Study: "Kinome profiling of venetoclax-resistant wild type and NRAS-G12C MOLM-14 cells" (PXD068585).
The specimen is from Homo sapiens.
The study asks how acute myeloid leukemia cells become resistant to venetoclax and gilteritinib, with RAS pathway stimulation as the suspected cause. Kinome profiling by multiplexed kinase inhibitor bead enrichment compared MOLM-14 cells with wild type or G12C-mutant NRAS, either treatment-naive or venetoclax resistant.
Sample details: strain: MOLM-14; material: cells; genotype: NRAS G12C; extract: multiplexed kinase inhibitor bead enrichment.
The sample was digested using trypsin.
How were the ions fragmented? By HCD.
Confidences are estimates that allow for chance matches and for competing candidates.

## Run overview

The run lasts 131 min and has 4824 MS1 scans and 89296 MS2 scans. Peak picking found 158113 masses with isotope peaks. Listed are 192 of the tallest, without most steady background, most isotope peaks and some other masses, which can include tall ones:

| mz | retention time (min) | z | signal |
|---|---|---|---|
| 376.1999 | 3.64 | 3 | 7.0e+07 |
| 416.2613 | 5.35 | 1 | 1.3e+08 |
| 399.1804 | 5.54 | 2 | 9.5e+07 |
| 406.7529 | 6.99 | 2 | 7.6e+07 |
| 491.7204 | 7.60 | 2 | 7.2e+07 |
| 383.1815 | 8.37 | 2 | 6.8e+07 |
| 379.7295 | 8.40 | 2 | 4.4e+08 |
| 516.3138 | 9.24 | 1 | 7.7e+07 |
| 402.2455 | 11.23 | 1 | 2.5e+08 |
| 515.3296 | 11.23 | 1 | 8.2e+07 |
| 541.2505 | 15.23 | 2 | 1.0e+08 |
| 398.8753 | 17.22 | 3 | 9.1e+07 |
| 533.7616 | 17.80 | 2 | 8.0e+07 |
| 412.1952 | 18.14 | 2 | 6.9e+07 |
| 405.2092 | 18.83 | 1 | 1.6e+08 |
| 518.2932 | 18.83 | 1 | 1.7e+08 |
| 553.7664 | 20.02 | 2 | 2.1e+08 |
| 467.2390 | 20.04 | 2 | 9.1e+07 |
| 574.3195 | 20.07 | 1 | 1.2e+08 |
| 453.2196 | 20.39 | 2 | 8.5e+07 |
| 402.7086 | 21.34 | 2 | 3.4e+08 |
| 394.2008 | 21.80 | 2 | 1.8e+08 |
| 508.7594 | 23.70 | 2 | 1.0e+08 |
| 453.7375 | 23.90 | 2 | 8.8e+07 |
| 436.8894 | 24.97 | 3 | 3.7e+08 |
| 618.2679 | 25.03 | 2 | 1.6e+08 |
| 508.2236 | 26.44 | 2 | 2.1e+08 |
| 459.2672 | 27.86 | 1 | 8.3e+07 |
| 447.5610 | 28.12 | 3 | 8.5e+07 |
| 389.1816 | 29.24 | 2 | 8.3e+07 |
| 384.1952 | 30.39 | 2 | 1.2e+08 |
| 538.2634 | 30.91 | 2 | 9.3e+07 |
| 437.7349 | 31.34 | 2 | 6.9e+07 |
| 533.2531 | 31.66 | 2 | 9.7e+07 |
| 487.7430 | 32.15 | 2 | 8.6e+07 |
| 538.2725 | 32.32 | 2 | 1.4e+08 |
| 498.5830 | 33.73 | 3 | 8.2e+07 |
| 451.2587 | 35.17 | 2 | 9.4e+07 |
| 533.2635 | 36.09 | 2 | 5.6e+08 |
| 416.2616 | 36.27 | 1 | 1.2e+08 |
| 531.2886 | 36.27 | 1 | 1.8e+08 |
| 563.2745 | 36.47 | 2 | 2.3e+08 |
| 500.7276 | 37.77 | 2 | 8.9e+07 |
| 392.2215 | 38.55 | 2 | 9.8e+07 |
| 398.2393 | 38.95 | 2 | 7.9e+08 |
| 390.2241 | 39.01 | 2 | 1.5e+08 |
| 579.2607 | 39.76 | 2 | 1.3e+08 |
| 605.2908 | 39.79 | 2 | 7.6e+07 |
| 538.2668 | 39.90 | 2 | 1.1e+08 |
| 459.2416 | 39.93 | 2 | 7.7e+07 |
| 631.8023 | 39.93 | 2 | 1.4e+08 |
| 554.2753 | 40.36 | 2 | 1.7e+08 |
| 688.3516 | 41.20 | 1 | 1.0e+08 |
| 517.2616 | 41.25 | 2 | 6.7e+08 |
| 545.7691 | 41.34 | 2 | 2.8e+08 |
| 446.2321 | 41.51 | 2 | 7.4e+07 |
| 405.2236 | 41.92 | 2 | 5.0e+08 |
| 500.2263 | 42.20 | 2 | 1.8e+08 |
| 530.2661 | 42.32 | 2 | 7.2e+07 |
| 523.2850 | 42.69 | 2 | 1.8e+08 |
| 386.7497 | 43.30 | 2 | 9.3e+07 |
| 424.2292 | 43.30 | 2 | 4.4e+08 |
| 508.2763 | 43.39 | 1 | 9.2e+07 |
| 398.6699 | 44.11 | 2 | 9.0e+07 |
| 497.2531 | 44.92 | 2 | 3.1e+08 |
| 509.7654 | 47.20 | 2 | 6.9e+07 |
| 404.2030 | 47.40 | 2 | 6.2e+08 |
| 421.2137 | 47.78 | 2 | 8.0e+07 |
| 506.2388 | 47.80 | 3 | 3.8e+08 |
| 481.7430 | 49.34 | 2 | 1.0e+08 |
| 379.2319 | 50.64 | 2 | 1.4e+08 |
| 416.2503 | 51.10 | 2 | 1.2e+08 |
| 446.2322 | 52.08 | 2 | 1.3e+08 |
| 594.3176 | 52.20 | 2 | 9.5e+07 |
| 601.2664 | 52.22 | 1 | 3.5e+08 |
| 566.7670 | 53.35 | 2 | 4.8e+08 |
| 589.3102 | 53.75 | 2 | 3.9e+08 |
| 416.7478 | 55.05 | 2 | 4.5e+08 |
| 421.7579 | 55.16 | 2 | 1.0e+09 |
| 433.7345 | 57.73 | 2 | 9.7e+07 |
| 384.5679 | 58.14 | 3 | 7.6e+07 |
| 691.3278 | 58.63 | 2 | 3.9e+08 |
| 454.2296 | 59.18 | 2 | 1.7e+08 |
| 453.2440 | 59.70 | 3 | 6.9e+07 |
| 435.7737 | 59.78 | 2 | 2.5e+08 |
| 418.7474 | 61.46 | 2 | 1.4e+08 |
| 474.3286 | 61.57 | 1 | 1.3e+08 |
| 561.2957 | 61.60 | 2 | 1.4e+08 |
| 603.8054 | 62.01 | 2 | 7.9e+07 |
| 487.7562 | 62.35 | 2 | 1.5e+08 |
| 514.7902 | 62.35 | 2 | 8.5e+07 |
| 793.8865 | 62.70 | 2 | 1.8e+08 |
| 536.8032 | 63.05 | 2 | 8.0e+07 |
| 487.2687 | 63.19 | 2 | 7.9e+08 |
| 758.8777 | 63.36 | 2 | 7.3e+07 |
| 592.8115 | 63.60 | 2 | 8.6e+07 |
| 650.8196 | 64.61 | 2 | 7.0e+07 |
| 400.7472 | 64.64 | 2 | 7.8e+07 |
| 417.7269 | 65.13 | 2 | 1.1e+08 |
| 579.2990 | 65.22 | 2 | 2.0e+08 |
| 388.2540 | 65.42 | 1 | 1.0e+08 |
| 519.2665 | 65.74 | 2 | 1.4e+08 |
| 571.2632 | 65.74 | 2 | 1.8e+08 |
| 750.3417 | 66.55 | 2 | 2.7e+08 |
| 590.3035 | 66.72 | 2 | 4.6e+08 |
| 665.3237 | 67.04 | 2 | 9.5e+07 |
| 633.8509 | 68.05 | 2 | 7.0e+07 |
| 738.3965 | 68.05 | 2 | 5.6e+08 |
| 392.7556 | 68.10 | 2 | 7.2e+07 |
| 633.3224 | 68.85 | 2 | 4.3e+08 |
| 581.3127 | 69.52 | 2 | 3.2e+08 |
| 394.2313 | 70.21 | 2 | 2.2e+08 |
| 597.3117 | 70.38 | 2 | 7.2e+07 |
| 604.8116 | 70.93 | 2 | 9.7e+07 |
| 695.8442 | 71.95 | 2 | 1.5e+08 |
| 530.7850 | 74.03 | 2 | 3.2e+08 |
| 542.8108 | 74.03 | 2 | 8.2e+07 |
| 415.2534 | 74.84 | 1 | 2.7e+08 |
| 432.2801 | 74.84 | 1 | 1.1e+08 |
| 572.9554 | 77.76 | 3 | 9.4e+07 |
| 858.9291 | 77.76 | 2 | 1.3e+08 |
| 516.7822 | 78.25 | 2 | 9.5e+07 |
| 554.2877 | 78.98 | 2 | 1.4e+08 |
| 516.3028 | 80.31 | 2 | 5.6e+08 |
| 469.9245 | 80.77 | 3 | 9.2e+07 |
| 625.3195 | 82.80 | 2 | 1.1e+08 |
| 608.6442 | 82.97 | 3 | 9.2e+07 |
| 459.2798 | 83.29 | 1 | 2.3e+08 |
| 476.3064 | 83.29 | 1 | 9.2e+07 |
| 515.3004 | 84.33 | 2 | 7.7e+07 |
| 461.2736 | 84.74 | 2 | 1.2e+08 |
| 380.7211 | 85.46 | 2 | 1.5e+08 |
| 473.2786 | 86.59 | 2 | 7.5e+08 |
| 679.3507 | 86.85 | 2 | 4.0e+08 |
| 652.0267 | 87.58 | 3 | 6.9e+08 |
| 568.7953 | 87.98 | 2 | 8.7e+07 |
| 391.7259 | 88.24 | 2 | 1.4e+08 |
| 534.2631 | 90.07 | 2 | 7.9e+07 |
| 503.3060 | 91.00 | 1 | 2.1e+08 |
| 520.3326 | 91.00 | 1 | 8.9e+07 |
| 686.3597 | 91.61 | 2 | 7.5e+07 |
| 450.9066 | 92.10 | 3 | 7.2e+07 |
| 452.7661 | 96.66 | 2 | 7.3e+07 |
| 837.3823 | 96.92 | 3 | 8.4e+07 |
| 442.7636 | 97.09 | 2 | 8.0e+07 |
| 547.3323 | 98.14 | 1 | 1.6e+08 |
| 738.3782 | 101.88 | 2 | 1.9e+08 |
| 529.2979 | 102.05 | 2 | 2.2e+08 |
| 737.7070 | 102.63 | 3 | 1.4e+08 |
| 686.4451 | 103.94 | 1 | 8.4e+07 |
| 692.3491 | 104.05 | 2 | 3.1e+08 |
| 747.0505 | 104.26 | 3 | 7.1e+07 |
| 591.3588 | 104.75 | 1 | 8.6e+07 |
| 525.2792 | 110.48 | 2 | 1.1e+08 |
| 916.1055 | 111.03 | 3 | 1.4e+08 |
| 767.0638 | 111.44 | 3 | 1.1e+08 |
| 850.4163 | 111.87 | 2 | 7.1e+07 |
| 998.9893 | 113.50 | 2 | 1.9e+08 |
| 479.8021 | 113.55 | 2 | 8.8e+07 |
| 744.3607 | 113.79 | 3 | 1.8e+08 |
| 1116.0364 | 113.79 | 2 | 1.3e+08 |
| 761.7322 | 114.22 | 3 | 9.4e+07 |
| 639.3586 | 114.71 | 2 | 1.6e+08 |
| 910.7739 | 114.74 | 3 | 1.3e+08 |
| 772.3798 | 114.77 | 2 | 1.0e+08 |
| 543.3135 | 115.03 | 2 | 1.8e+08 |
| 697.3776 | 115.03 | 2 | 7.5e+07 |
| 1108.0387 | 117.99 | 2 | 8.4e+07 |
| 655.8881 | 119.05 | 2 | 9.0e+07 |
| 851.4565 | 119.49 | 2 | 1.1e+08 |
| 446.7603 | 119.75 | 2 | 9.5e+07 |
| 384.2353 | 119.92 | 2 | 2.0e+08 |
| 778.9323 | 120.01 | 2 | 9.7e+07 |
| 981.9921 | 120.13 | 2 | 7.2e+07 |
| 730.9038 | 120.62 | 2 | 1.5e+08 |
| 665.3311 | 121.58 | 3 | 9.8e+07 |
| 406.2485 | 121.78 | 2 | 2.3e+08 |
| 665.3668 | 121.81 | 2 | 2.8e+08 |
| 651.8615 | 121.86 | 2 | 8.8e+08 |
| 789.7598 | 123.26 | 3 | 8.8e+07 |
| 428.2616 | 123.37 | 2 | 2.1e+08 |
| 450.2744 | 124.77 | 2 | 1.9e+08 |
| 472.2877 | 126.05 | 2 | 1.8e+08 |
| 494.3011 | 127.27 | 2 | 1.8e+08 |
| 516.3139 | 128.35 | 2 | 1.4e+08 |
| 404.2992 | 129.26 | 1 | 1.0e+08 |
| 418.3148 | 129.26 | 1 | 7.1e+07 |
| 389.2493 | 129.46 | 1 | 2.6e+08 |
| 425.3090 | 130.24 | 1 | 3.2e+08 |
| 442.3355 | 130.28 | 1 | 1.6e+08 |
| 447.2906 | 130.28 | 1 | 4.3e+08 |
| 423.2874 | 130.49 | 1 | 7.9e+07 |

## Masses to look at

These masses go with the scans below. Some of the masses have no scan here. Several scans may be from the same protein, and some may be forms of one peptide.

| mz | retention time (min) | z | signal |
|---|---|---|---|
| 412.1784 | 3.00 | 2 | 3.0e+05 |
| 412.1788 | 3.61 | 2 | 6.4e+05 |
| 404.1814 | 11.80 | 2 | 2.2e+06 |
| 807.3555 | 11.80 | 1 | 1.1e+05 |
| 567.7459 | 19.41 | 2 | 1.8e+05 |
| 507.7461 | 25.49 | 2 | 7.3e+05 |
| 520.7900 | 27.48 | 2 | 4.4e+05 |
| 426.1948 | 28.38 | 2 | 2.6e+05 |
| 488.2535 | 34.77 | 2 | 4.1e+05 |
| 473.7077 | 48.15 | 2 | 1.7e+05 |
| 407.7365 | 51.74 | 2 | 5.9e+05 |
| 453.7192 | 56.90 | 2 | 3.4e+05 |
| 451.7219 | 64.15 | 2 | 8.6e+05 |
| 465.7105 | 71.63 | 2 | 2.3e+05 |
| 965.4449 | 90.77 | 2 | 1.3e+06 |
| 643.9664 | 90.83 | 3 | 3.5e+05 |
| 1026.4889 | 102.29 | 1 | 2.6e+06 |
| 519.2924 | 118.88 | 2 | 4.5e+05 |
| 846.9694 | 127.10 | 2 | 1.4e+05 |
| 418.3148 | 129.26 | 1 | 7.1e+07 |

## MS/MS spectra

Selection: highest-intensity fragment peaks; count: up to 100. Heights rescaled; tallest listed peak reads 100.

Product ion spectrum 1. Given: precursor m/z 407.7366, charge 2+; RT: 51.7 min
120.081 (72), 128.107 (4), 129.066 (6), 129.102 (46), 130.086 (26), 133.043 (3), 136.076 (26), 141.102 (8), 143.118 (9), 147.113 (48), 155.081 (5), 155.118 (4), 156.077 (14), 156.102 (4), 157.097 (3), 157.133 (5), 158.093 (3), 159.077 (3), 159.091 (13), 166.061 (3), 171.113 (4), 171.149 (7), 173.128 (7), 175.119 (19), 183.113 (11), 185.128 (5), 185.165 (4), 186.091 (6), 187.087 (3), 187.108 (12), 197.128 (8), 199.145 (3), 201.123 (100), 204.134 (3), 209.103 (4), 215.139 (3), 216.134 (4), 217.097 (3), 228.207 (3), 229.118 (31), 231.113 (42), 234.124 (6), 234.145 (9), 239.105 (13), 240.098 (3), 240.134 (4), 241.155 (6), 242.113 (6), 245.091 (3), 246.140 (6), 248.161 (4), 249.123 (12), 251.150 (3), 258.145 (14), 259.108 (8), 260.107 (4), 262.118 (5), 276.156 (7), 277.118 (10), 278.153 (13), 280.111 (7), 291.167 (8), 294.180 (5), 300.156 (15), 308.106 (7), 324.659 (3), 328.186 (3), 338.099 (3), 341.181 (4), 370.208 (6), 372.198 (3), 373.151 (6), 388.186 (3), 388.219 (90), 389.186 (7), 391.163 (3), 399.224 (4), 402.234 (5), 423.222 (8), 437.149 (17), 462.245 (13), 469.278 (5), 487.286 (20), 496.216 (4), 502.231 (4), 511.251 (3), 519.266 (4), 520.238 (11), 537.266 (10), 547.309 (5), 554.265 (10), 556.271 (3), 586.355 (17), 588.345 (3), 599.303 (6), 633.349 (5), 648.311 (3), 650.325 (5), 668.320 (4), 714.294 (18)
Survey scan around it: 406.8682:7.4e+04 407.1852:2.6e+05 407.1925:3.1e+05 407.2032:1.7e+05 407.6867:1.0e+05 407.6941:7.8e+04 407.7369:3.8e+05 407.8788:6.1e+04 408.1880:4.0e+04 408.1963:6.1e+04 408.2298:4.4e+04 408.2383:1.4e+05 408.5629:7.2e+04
Candidate: DLVVPGSK
Estimated confidence: 0.99
Protein: Dual specificity protein kinase TTK (TTK, P33981)
Fragment annotation: 201.123: a2 | 388.219: y4 | 147.113: y1 | 129.102: y1-H2O | 229.118: b2 | 130.086: y1-NH3 | 487.286: y5 | 586.355: y6 | 234.145: y2 | 291.167: y3 | 370.208: y4-H2O | 242.113: int(PGS) | 469.278: y5-H2O | 216.134: y2-H2O | 399.224: parent-NH3++ | 341.181: int(VPGS) | 328.186: b3

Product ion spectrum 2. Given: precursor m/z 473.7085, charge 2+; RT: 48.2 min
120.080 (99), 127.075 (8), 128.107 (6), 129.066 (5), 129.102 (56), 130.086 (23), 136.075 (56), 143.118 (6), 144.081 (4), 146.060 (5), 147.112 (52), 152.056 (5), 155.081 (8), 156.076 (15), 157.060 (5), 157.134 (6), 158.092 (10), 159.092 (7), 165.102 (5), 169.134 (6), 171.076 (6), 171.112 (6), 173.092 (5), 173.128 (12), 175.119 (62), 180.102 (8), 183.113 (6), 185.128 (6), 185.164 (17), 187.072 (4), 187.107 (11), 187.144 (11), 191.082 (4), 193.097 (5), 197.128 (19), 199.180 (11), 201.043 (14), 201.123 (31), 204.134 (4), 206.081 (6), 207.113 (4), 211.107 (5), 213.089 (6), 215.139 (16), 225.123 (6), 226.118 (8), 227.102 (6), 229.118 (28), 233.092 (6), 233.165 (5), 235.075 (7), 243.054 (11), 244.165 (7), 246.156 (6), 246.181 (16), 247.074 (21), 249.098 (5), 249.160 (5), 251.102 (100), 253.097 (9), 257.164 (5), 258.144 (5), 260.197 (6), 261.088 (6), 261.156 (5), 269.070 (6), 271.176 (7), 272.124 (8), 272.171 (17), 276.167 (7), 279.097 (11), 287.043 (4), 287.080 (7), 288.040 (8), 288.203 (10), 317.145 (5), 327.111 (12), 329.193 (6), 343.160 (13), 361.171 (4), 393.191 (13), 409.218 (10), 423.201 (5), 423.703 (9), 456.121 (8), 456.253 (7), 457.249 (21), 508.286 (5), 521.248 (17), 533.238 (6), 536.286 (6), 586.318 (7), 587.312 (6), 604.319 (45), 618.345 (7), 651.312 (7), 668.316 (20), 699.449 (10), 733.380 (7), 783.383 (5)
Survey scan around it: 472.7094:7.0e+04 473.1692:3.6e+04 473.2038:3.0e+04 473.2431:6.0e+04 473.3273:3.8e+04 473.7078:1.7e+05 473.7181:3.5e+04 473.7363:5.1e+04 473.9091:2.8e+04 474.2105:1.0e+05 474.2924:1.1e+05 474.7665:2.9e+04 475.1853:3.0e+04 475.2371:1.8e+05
Candidate: DYFQM[Oxidation]AR
Estimated confidence: 0.98
Protein: Dual specificity protein kinase TTK (TTK, P33981)
Fragment annotation: 251.102: a2 | 120.080: F immonium | 175.119: y1 | 136.075: Y immonium | 604.319: y5-CH4SO | 457.249: y4-CH4SO | 668.316: y5 | 521.248: y4 | 393.191: y3 | 279.097: b2 | 158.092: y1-NH3 | 261.088: b2-H2O | 246.156: y2 | 329.193: y3-CH4SO

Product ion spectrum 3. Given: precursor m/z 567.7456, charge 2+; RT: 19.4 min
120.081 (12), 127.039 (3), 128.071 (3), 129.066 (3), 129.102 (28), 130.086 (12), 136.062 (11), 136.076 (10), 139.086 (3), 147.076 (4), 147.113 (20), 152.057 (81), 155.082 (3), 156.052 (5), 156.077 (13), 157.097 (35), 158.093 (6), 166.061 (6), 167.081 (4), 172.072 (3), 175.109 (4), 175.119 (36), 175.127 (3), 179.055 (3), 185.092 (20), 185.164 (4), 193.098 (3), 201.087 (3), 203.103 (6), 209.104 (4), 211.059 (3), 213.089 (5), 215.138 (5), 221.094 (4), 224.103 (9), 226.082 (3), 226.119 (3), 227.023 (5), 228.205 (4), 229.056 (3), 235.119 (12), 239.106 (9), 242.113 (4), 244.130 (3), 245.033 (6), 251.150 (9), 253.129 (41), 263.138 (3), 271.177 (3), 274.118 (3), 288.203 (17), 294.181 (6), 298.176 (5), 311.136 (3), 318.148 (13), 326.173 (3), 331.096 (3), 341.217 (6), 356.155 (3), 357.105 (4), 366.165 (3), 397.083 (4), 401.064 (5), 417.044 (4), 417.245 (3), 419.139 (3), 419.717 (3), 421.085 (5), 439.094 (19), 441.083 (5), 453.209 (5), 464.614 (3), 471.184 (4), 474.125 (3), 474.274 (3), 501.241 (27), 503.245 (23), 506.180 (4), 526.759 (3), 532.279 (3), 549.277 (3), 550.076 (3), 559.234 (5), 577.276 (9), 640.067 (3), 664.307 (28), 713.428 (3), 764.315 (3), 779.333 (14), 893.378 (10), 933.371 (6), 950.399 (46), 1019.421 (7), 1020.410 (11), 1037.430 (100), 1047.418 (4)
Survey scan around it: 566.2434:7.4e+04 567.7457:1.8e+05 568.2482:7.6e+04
Candidate: PSGNDSC[Carbamidomethyl]ELR
Estimated confidence: 0.99
Protein: Dual specificity protein kinase TTK (TTK, P33981)
Fragment annotation: 1037.430: y9 | 950.399: y8 | 175.119: y1 | 157.097: a2 | 664.307: y5 | 185.092: b2 | 288.203: y2 | 779.333: y6 | 1020.410: y9-NH3 | 893.378: y7 | 577.276: y4 | 224.103: b3-H2O | 1019.421: y9-H2O | 158.093: y1-NH3 | 933.371: y8-NH3 | 559.234: parent-NH3++ | 167.081: b2-H2O | 242.113: b3 | 471.184: b5 | 356.155: b4 | 172.072: int(GN) | 417.245: y3 | 271.177: y2-NH3

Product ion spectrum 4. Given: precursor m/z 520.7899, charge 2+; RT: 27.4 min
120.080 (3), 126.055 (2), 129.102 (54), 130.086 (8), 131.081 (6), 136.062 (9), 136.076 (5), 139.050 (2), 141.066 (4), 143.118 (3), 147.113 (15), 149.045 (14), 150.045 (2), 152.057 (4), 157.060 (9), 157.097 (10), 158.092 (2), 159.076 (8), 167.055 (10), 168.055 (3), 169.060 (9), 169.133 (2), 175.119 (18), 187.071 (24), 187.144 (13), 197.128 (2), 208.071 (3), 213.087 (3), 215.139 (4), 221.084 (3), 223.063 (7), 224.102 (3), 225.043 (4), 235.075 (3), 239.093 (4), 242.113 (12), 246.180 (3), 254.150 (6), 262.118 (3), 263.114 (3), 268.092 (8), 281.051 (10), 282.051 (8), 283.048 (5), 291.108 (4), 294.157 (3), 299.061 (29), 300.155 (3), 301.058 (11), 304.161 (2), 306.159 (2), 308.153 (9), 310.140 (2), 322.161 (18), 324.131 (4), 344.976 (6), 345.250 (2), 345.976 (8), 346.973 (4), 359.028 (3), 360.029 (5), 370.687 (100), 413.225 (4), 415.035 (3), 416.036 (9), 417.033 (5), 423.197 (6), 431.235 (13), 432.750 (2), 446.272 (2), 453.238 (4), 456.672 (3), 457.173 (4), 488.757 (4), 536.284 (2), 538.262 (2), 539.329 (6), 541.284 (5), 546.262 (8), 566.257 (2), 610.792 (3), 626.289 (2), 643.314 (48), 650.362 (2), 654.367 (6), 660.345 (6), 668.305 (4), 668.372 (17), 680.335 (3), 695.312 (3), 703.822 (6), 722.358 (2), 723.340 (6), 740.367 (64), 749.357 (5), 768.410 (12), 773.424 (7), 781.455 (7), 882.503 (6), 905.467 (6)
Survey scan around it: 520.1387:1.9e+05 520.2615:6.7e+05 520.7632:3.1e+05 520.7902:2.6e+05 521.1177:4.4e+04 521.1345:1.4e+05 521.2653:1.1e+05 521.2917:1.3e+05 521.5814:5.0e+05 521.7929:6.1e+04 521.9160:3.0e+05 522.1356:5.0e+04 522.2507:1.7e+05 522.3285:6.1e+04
Candidate: GTTIEGHVVK
Estimated confidence: 0.90
Protein: Nucleolysin TIAR (TIAL1, Q01085) (or a close relative)
Fragment annotation: 129.102: y1-H2O | 668.372: y6 | 147.113: y1 | 242.113: b3-H2O | 130.086: y1-NH3 | 159.076: b2 | 781.455: y7 | 539.329: y5 | 131.081: a2 | 882.503: y8 | 141.066: b2-H2O | 246.180: y2 | 345.250: y3 | 432.750: y8-H2O++ | 650.362: y6-H2O

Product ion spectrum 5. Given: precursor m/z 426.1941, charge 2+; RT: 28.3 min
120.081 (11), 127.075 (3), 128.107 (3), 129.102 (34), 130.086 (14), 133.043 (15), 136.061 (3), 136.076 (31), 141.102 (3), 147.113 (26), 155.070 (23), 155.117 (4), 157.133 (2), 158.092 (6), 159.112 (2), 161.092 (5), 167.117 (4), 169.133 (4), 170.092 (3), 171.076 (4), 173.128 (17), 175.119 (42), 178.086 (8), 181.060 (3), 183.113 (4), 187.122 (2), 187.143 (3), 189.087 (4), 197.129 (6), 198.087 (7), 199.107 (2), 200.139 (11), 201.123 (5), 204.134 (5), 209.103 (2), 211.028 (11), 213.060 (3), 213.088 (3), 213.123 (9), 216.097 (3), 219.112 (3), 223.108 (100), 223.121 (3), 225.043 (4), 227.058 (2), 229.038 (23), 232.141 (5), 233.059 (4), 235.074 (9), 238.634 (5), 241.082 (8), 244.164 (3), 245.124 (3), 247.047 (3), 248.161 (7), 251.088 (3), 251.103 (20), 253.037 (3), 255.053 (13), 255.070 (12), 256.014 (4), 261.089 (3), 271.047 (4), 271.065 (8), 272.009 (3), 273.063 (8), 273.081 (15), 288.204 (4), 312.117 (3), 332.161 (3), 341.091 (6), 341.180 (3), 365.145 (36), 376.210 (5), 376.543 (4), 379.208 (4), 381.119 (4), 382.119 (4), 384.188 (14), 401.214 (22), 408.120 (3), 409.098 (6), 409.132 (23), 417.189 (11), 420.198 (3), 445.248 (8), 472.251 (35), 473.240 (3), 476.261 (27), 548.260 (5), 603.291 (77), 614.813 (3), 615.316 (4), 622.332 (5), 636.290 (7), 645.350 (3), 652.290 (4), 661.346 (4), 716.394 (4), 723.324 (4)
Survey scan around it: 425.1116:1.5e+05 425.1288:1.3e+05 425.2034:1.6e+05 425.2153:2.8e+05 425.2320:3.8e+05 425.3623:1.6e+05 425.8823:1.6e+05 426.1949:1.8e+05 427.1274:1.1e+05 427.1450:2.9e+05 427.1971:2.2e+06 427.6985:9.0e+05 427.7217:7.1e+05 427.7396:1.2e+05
Candidate: QSC[Carbamidomethyl]PFGR
Estimated confidence: 0.90
Protein: Dual specificity protein kinase TTK (TTK, P33981)
Fragment annotation: 175.119: y1 | 476.261: y4 | 133.043: C(cam) immonium | 417.189: parent-H2O++ | 120.081: F immonium | 198.087: b2-H2O | 636.290: y5 | 158.092: y1-NH3 | 238.634: y4++ | 232.141: y2 | 379.208: y3 | 723.324: y6 | 216.097: b2

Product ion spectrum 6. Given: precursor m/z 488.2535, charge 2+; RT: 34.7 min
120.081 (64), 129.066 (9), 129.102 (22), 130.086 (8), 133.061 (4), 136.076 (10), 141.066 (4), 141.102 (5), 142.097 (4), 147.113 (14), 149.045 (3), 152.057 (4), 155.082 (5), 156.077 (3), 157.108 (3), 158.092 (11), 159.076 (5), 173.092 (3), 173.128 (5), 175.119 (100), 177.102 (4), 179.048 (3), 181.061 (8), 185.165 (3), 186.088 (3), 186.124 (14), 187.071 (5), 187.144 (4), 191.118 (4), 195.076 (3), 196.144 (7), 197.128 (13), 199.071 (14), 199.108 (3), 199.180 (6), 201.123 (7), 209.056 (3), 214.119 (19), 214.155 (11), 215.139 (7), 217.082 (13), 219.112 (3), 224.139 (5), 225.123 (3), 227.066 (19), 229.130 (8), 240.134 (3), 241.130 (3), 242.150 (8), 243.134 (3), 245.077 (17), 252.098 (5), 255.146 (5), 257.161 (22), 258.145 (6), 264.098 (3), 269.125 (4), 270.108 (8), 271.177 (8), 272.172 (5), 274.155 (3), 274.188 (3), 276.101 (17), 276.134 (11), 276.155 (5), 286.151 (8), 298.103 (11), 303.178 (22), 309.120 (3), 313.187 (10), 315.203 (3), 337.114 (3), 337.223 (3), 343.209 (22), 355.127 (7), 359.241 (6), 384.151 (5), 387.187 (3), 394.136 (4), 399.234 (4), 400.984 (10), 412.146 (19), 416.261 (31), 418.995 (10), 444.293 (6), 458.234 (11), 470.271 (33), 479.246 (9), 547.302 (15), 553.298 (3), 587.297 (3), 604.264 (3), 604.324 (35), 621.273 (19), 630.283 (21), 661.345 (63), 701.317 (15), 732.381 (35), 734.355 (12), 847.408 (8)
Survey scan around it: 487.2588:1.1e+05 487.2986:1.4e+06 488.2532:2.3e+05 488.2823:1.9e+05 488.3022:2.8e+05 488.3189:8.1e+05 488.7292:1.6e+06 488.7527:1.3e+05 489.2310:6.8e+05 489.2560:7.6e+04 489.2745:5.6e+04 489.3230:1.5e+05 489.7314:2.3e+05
Candidate: QLLSEEEK
Estimated confidence: 0.90
Protein: Dual specificity protein kinase TTK (TTK, P33981)
Fragment annotation: 129.102: y1-H2O | 621.273: y5 | 147.113: y1 | 734.355: y6 | 214.155: a2 | 479.246: parent-H2O++ | 130.086: y1-NH3 | 242.150: b2 | 258.145: y2-H2O | 224.139: b2-H2O | 276.155: y2 | 337.223: b3-H2O | 553.298: b5-H2O | 387.187: y3-H2O | 225.123: b2-NH3

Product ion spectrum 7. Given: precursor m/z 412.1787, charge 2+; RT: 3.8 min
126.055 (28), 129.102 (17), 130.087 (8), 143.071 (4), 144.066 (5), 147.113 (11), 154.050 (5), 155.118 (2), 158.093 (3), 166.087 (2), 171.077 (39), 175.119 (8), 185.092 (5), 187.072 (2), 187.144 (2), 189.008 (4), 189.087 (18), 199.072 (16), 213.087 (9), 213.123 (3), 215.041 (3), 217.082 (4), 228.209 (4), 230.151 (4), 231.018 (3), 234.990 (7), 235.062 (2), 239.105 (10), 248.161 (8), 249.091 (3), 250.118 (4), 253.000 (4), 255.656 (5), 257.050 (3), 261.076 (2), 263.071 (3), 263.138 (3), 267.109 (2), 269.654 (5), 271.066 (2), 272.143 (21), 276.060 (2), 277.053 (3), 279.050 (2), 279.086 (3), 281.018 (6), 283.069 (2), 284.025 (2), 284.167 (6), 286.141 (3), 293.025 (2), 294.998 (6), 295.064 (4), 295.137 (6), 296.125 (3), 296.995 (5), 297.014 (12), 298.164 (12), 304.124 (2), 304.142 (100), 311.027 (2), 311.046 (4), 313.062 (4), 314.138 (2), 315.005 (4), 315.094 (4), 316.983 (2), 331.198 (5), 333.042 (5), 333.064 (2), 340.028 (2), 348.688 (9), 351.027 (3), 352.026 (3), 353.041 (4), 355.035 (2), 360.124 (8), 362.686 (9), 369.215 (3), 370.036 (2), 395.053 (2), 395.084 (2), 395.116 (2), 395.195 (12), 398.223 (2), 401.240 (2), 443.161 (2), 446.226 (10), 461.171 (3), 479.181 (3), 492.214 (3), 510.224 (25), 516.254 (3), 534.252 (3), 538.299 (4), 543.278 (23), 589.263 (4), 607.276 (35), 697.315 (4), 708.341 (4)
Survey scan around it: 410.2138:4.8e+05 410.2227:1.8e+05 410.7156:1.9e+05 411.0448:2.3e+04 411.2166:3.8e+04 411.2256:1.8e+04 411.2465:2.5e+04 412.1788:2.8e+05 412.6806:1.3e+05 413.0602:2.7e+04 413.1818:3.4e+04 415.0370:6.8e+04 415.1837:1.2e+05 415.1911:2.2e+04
Candidate: ESPDM[Oxidation]TK
Estimated confidence: 0.98
Protein: Nucleolysin TIAR (TIAL1, Q01085)
Fragment annotation: 304.142: y5++ | 607.276: y5 | 510.224: y4 | 543.278: y5-CH4SO | 272.143: y5-CH4SO++ | 189.087: a2 | 129.102: y1-H2O | 199.072: b2-H2O | 395.195: y3 | 147.113: y1 | 446.226: y4-CH4SO | 130.087: y1-NH3 | 248.161: y2 | 360.124: int(PDM[Oxidation]) | 295.137: y5-H2O++ | 331.198: y3-CH4SO | 217.082: b2 | 230.151: y2-H2O | 589.263: y5-H2O | 461.171: int(PDM[Oxidation]T) | 296.125: b3-H2O | 492.214: y4-H2O | 286.141: a3 | 314.138: b3

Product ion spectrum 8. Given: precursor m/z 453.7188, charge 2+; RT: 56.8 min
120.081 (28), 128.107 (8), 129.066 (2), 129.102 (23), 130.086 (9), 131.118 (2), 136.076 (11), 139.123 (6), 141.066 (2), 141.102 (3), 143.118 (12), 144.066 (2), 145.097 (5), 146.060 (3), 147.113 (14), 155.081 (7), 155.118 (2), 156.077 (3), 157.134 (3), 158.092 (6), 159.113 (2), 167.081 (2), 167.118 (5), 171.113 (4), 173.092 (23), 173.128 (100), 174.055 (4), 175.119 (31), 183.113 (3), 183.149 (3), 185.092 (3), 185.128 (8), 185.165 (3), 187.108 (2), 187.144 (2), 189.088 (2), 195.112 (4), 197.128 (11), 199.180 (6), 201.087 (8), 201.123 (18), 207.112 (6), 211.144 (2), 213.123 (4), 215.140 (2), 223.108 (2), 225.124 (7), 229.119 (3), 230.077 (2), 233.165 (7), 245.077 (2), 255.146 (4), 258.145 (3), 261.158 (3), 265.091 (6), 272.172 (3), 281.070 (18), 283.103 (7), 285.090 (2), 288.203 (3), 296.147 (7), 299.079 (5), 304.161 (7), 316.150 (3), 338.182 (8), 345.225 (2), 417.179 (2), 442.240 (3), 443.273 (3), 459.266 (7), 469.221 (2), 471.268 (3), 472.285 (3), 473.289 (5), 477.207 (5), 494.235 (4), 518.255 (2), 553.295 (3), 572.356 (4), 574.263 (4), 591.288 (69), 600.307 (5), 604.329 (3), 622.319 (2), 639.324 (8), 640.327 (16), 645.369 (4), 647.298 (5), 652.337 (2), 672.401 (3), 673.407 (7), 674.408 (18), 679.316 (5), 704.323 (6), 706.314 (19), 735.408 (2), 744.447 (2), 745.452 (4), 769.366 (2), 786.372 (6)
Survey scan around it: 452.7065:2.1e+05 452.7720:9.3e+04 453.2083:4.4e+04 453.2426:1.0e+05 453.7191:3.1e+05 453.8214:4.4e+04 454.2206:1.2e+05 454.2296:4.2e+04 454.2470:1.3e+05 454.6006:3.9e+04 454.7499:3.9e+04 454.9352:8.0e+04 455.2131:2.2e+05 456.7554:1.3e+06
Candidate: SIDPW[Trp->Kynurenin]ER
Estimated confidence: 0.90
Protein: Dual specificity protein kinase TTK (TTK, P33981)
Fragment annotation: 173.128: a2 | 591.288: y4 | 175.119: y1 | 706.314: y5 | 201.123: b2 | 304.161: y2 | 296.147: y4++ | 158.092: y1-NH3 | 477.207: y3-NH3 | 494.235: y3 | 574.263: y4-NH3 | 316.150: b3 | 183.113: b2-H2O | 417.179: int(PW[Trp->Kynurenin]E)

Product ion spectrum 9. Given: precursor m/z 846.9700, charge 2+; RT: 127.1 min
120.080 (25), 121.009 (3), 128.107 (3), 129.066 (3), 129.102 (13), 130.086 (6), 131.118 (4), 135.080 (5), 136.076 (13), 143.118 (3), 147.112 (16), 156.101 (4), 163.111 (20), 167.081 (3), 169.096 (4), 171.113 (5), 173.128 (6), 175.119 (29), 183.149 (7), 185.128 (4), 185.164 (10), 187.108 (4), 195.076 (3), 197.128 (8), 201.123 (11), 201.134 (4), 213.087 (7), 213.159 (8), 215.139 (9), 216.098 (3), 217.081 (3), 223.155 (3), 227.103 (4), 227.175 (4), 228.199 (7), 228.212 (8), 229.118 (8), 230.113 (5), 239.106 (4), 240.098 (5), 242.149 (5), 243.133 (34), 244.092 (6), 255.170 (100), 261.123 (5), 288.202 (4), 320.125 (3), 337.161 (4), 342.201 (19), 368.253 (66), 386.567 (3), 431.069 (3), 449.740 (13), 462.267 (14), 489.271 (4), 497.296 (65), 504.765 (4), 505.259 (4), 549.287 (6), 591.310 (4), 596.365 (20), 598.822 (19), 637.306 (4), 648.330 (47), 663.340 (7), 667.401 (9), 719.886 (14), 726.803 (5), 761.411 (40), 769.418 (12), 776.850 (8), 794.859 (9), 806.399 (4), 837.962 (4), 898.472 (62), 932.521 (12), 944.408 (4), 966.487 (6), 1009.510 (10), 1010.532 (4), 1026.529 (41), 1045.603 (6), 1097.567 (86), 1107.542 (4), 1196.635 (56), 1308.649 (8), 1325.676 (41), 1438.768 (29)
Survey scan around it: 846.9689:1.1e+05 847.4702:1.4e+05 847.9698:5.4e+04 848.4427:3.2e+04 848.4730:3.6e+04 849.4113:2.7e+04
Candidate: [Acetyl]-LVLEVAQHLGESTVR
Estimated confidence: 0.90
Protein: ATP synthase F(1) complex subunit beta, mitochondrial (ATP5F1B, P06576)
Fragment annotation: 255.170: b2 | 1097.567: y10 | 368.253: b3 | 497.296: b4 | 898.472: y8 | 1196.635: y11 | 648.330: y6 | 1026.529: y9 | 1325.676: y12 | 761.411: y7 | 243.133: int(LE) | 175.119: y1 | 1438.768: y13 | 596.365: b5 | 342.201: int(VLE) | 598.822: y11++ | 462.267: y4 | 719.886: y13++ | 449.740: y8++ | 769.418: y14++ | 932.521: b8 | 201.123: int(TV) | 1009.510: y9-NH3 | 185.164: int(VL-CO) | 667.401: b6 | 215.139: int(LE-CO) | 213.159: int(VL) | 1308.649: y12-NH3 | 229.118: int(EV) | 663.340: y12++ | 549.287: y10++ | 1045.603: b9 | 173.128: int(TV-CO) | 171.113: int(VA) | 591.310: y5 | 505.259: y9-NH3++ | 337.161: int(AQH) | 837.962: parent-H2O++ | 156.101: b1 | 504.765: y9-H2O++ | 227.175: a2 | 128.107: a1 | 143.118: int(VA-CO) | 217.081: int(ES)

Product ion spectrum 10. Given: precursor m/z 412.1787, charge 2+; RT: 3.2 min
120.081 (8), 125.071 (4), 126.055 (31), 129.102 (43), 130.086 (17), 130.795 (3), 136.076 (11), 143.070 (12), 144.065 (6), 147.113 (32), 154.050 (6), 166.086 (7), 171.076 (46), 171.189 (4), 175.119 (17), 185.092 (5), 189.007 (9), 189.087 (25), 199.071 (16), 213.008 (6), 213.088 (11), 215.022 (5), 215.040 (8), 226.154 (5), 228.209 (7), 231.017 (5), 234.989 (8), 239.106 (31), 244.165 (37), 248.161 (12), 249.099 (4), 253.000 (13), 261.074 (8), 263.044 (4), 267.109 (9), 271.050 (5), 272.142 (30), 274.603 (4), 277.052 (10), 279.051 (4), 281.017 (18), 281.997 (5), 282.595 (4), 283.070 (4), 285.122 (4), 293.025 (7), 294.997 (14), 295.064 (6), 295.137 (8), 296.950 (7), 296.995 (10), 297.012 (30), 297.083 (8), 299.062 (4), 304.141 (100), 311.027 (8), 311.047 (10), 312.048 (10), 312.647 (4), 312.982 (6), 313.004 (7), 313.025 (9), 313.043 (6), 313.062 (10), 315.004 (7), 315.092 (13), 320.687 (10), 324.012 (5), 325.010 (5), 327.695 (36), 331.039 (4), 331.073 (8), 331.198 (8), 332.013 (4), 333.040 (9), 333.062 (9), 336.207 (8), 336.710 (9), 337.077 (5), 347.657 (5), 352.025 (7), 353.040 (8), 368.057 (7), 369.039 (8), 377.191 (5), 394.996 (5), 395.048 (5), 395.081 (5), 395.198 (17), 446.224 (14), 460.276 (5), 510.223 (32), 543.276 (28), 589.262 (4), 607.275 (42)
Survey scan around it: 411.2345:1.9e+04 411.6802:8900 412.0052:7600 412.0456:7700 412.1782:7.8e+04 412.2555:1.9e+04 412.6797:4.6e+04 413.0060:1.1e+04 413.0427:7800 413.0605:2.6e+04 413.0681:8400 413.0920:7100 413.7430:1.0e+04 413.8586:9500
The same precursor as scan 7. Recurring here: that scan's y1, y2, y3, y4, y5 and y5++.
Candidate: ESPDM[Oxidation]TK
Estimated confidence: 0.99
Protein: Nucleolysin TIAR (TIAL1, Q01085)
Fragment annotation: 304.141: y5++ | 129.102: y1-H2O | 607.275: y5 | 147.113: y1 | 510.223: y4 | 272.142: y5-CH4SO++ | 543.276: y5-CH4SO | 189.087: a2 | 130.086: y1-NH3 | 395.198: y3 | 199.071: b2-H2O | 446.224: y4-CH4SO | 248.161: y2 | 295.137: y5-H2O++ | 331.198: y3-CH4SO | 347.657: y6++ | 589.262: y5-H2O

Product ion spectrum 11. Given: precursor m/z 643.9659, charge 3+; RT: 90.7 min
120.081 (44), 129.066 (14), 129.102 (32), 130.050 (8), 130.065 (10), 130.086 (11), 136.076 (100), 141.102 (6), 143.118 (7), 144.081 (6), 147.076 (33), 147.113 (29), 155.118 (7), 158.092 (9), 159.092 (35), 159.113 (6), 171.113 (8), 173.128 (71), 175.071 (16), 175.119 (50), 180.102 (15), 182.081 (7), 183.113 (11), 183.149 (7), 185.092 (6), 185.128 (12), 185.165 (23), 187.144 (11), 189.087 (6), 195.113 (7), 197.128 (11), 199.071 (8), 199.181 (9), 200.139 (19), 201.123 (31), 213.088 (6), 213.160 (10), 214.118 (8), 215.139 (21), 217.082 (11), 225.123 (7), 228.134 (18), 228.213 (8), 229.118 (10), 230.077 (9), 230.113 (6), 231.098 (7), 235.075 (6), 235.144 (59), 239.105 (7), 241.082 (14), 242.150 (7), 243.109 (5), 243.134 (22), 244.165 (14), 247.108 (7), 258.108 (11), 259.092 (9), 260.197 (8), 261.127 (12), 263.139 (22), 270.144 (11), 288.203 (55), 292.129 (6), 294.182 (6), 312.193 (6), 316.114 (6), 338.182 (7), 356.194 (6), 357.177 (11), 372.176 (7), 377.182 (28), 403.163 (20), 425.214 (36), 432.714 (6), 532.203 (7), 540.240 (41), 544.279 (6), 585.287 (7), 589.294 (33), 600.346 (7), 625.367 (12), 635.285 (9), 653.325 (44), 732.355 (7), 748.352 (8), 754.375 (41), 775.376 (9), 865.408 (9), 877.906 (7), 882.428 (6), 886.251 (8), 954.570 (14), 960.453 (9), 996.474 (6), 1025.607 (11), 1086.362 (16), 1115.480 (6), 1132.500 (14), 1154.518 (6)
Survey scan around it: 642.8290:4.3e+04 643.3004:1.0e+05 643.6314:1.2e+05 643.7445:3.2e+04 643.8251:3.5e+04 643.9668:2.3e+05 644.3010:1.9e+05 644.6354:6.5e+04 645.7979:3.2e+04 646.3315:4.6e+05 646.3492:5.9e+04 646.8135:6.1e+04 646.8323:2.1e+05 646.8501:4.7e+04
Candidate: YVNLEEADNQTLDSYR
Estimated confidence: 0.99
Protein: Dual specificity protein kinase TTK (TTK, P33981)
Fragment annotation: 136.076: Y immonium | 235.144: a2 | 175.119: y1 | 653.325: y5 | 540.240: y4 | 754.375: y6 | 425.214: y3 | 377.182: b3 | 263.139: b2 | 357.177: int(NLE) | 865.408: y7-NH3 | 158.092: y1-NH3 | 748.352: b6 | 338.182: y2 | 372.176: int(LEE) | 996.474: y8 | 882.428: y7 | 432.714: y7-H2O++ | 316.114: int(EAD)

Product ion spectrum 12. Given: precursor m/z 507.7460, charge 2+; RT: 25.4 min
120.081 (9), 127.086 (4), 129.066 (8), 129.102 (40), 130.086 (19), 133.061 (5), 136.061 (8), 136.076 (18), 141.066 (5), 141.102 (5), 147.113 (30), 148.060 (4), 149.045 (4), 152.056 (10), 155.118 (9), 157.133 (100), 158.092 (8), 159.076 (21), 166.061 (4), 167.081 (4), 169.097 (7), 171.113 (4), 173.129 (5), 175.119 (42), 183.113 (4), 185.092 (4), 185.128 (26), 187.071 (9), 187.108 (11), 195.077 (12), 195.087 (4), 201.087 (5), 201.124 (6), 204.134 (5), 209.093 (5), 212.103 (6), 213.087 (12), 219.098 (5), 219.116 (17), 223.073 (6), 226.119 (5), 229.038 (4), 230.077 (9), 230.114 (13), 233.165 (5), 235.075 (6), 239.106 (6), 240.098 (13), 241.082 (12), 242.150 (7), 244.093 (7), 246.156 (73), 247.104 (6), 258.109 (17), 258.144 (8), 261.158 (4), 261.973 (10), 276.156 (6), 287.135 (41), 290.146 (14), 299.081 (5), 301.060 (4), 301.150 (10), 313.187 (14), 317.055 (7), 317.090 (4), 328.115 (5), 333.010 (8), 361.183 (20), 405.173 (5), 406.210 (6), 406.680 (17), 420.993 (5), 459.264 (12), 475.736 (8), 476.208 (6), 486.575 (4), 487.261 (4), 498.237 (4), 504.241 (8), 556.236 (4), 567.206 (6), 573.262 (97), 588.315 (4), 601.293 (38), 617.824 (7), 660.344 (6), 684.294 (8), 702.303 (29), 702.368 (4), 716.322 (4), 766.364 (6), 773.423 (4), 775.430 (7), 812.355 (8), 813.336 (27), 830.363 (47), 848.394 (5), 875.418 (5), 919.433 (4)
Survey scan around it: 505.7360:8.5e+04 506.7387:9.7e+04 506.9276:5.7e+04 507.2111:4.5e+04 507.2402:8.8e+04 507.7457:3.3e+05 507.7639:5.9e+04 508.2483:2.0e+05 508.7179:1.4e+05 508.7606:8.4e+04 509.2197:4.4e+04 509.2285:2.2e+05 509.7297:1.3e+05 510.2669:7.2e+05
Candidate: AIQEPDDAR
Estimated confidence: 0.99
Protein: Dual specificity protein kinase TTK (TTK, P33981)
Fragment annotation: 157.133: a2 | 573.262: y5 | 246.156: y2 | 830.363: y7 | 175.119: y1 | 287.135: y5++ | 702.303: y6 | 813.336: y7-NH3 | 185.128: b2 | 361.183: y3 | 406.680: y7-H2O++ | 258.109: int(QE) | 313.187: b3 | 240.098: int(QE-H2O) | 230.114: int(QE-CO) | 213.087: int(PD) | 158.092: y1-NH3 | 684.294: y6-H2O | 812.355: y7-H2O | 242.150: int(IQ) | 476.208: y4 | 328.115: int(PDD) | 185.092: int(PD-CO) | 556.236: y5-NH3
Further peaks fit a co-eluting peptide: DANDPVDDR, 2+, precursor 508.72. Ions: 187.071: b2 | 290.146: y2 | 405.173: y3 | 504.241: y4 | 601.293: y5 | 716.322: y6

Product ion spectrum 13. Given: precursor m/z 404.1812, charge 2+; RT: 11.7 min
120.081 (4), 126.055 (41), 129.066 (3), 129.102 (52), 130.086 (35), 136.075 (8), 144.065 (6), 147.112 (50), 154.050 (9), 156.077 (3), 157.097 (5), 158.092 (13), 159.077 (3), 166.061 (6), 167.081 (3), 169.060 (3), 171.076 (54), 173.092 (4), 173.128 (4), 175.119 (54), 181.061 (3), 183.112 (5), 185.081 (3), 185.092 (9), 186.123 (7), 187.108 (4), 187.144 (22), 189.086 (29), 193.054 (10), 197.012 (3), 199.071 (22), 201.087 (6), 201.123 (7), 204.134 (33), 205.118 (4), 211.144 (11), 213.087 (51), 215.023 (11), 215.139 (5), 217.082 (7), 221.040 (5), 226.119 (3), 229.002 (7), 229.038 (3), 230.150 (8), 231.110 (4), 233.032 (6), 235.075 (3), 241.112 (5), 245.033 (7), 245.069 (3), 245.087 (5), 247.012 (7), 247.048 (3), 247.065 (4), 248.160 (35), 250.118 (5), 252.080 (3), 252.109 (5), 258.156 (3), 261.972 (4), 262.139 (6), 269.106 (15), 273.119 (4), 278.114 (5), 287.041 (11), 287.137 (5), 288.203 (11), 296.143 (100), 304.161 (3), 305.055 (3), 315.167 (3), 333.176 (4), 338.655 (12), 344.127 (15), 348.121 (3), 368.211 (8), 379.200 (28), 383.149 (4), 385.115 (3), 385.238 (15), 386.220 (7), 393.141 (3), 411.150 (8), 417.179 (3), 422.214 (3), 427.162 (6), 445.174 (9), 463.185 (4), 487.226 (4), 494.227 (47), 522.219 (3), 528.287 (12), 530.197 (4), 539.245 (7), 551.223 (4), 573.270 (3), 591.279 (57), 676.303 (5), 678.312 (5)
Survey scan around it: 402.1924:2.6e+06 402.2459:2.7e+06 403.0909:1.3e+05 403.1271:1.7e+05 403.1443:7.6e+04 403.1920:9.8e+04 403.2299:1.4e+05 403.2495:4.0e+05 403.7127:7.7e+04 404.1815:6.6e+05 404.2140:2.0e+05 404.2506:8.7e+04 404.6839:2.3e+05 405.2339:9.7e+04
Compared with scan 7, this peptide measures about 16.00 Da lighter. The peaks in common include scan 7's b2, y1 and y2. Shifted by that mass, divided by the ion's charge: scan 7's y3 to 379.200, y4 to 494.227, y5 to 591.279, y5++ to 296.143.
Candidate: ESPDMTK
Estimated confidence: 0.99
Protein: Nucleolysin TIAR (TIAL1, Q01085)
Fragment annotation: 296.143: y5++ | 591.279: y5 | 129.102: y1-H2O | 147.112: y1 | 494.227: y4 | 130.086: y1-NH3 | 248.160: y2 | 189.086: a2 | 379.200: y3 | 199.071: b2-H2O | 344.127: int(PDM) | 445.174: int(PDMT) | 411.150: b4-H2O | 230.150: y2-H2O | 217.082: b2 | 678.312: y6 | 287.137: y5-H2O++ | 348.121: int(DMT) | 573.270: y5-H2O

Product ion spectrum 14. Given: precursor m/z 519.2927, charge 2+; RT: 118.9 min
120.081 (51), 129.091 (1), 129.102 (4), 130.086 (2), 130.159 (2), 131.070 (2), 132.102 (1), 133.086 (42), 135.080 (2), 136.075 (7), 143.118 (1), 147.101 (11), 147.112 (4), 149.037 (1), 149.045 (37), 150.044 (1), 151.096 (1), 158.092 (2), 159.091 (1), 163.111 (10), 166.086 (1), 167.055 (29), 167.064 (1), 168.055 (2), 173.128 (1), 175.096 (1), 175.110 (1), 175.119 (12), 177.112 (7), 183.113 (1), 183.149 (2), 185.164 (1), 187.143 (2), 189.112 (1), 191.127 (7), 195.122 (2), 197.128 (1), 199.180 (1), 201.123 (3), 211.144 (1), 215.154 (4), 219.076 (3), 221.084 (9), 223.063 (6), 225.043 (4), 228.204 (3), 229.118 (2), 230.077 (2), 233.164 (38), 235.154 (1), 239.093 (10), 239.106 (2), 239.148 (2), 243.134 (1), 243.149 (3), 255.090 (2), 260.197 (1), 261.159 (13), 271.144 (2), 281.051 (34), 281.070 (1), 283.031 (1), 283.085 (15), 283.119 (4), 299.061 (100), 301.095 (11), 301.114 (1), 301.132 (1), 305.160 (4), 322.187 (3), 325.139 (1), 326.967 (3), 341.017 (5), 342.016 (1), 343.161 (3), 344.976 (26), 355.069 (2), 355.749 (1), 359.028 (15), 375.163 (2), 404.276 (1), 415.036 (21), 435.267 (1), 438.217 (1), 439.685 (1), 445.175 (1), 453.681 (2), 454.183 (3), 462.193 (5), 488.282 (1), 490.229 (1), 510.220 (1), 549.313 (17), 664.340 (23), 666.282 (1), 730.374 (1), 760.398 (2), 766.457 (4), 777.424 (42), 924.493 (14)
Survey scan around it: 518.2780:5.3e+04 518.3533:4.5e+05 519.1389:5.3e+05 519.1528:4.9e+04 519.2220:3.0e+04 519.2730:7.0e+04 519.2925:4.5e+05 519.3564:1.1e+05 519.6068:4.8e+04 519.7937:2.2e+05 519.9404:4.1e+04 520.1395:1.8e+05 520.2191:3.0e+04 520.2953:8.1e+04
Candidate: LFIDNIFR
Estimated confidence: 0.99
Protein: ATP synthase F(1) complex subunit beta, mitochondrial (ATP5F1B, P06576)
Fragment annotation: 120.081: F immonium | 777.424: y6 | 233.164: a2 | 664.340: y5 | 549.313: y4 | 924.493: y7 | 261.159: b2 | 175.119: y1 | 305.160: y2-NH3 | 243.149: b2-H2O | 322.187: y2 | 343.161: int(IDN) | 158.092: y1-NH3 | 760.398: y6-NH3 | 435.267: y3 | 490.229: int(FIDN)

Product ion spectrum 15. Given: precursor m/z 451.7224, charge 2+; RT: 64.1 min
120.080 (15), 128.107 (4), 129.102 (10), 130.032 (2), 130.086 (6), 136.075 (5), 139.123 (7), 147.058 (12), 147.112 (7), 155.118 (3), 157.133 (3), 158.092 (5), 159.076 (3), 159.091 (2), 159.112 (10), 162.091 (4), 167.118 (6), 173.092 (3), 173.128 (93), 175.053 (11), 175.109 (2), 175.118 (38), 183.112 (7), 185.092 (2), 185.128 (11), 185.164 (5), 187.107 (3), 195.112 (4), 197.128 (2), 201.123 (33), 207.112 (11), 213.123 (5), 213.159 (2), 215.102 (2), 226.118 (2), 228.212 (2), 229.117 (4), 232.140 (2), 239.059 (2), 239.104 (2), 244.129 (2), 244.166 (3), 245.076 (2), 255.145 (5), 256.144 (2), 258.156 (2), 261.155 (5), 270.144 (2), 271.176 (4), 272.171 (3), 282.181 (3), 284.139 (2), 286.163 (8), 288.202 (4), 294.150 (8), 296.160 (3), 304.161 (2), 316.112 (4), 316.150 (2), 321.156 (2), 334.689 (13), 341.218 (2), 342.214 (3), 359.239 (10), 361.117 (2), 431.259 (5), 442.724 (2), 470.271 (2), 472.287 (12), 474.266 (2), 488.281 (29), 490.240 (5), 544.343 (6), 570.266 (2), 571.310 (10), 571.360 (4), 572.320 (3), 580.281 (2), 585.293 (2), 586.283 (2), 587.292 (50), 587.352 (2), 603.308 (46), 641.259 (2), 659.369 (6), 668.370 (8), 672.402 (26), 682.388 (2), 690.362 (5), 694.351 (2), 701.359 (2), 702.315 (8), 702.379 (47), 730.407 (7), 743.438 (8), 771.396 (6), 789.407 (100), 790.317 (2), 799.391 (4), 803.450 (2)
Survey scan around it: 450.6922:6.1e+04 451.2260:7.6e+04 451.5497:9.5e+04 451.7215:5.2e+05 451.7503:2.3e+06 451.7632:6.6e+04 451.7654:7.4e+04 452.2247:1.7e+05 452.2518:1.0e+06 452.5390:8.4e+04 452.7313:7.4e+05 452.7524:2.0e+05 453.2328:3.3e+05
Compared with scan 8, this peptide measures about 3.99 Da lighter. Recurring here: that scan's b2, b3, y1 and y2. Shifted by that mass, divided by the ion's charge: that scan's y3 to 490.240, y4 to 587.292, y4++ to 294.150, y5 to 702.315.
Candidate: SIDPWER
Estimated confidence: 0.99
Protein: Dual specificity protein kinase TTK (TTK, P33981)
Fragment annotation: 173.128: a2 | 587.292: y4 | 175.118: y1 | 201.123: b2 | 294.150: y4++ | 702.315: y5 | 183.112: b2-H2O | 490.240: y3 | 158.092: y1-NH3 | 316.150: b3 | 304.161: y2 | 159.091: W immonium | 570.266: y4-NH3

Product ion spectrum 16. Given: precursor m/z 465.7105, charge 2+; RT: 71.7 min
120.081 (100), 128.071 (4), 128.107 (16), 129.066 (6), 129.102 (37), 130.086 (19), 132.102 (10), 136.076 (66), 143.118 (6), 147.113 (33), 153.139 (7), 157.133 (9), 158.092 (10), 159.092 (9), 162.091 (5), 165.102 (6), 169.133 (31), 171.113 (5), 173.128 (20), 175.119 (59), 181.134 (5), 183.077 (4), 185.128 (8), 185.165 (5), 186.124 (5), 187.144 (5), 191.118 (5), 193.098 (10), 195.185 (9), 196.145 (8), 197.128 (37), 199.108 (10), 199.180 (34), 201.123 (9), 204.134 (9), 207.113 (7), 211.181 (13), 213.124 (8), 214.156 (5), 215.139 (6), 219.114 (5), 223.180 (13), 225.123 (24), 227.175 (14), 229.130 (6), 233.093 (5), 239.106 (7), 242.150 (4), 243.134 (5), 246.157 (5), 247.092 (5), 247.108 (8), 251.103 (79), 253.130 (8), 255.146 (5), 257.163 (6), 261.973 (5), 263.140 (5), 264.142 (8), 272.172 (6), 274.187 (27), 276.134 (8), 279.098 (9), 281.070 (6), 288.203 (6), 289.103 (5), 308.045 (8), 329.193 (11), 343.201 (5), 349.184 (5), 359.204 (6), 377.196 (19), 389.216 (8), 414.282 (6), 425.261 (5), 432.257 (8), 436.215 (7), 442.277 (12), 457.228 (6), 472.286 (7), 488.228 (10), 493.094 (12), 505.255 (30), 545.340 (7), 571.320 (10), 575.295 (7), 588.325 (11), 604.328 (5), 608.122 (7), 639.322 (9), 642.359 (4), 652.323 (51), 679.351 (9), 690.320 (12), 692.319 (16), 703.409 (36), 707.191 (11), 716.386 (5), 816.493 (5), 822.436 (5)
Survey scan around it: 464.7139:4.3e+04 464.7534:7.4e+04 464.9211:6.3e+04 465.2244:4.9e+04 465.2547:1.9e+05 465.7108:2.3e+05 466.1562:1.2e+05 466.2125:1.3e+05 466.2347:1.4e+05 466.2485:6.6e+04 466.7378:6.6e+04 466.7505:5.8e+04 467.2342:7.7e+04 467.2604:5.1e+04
Against scan 2, this peptide measures about 16.00 Da lighter. The peaks in common include scan 2's b2, y1 and y2. Moved by the same mass: scan 2's y3 to 377.196, y4 to 505.255, y5 to 652.323.
Candidate: DYFQMAR
Estimated confidence: 0.95
Protein: Dual specificity protein kinase TTK (TTK, P33981)
Fragment annotation: 120.081: F immonium | 251.103: a2 | 136.076: Y immonium | 175.119: y1 | 652.323: y5 | 505.255: y4 | 377.196: y3 | 158.092: y1-NH3 | 488.228: y4-NH3 | 279.098: b2 | 253.130: y4++ | 229.130: y2-NH3 | 246.157: y2

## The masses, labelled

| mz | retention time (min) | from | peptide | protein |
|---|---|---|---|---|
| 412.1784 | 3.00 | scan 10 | ESPDM[Oxidation]TK | TIAL1 |
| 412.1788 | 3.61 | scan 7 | ESPDM[Oxidation]TK | TIAL1 |
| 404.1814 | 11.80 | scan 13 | ESPDMTK | TIAL1 |
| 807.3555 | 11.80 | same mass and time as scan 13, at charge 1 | ESPDMTK | TIAL1 |
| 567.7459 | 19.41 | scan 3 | PSGNDSC[Carbamidomethyl]ELR | TTK |
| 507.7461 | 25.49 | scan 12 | AIQEPDDAR | TTK |
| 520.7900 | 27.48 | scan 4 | GTTIEGHVVK | TIAL1 (or a close relative) |
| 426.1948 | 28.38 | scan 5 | QSC[Carbamidomethyl]PFGR | TTK |
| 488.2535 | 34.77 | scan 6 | QLLSEEEK | TTK |
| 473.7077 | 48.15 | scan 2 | DYFQM[Oxidation]AR | TTK |
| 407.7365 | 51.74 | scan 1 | DLVVPGSK | TTK |
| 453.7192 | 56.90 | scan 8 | SIDPW[Trp->Kynurenin]ER | TTK |
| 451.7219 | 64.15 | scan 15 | SIDPWER | TTK |
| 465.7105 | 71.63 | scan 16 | DYFQMAR | TTK |
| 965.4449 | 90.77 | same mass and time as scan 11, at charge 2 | YVNLEEADNQTLDSYR | TTK |
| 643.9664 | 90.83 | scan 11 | YVNLEEADNQTLDSYR | TTK |
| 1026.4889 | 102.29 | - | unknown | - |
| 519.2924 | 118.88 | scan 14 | LFIDNIFR | ATP5F1B |
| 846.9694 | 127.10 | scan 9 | [Acetyl]-LVLEVAQHLGESTVR | ATP5F1B |
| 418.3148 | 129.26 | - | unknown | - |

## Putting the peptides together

- Scans 1, 2, 3, 5, 6, 8, 11, 12, 15 and 16: 8 peptides of Dual specificity protein kinase TTK (TTK, P33981). These scans cover residues 121-136, 193-200, 267-273, 308-325, 554-569 and 618-624 of its 857 residues.
- Scans 4, 7, 10 and 13: 2 peptides of Nucleolysin TIAR (TIAL1, Q01085). These scans cover residues 262-271 and 277-283 of its 375 residues. 1 of the peptides could also come from a close relative.
- Scans 9 and 14: 2 peptides of ATP synthase F(1) complex subunit beta, mitochondrial (ATP5F1B, P06576). These scans cover residues 95-109 and 303-310 of its 529 residues.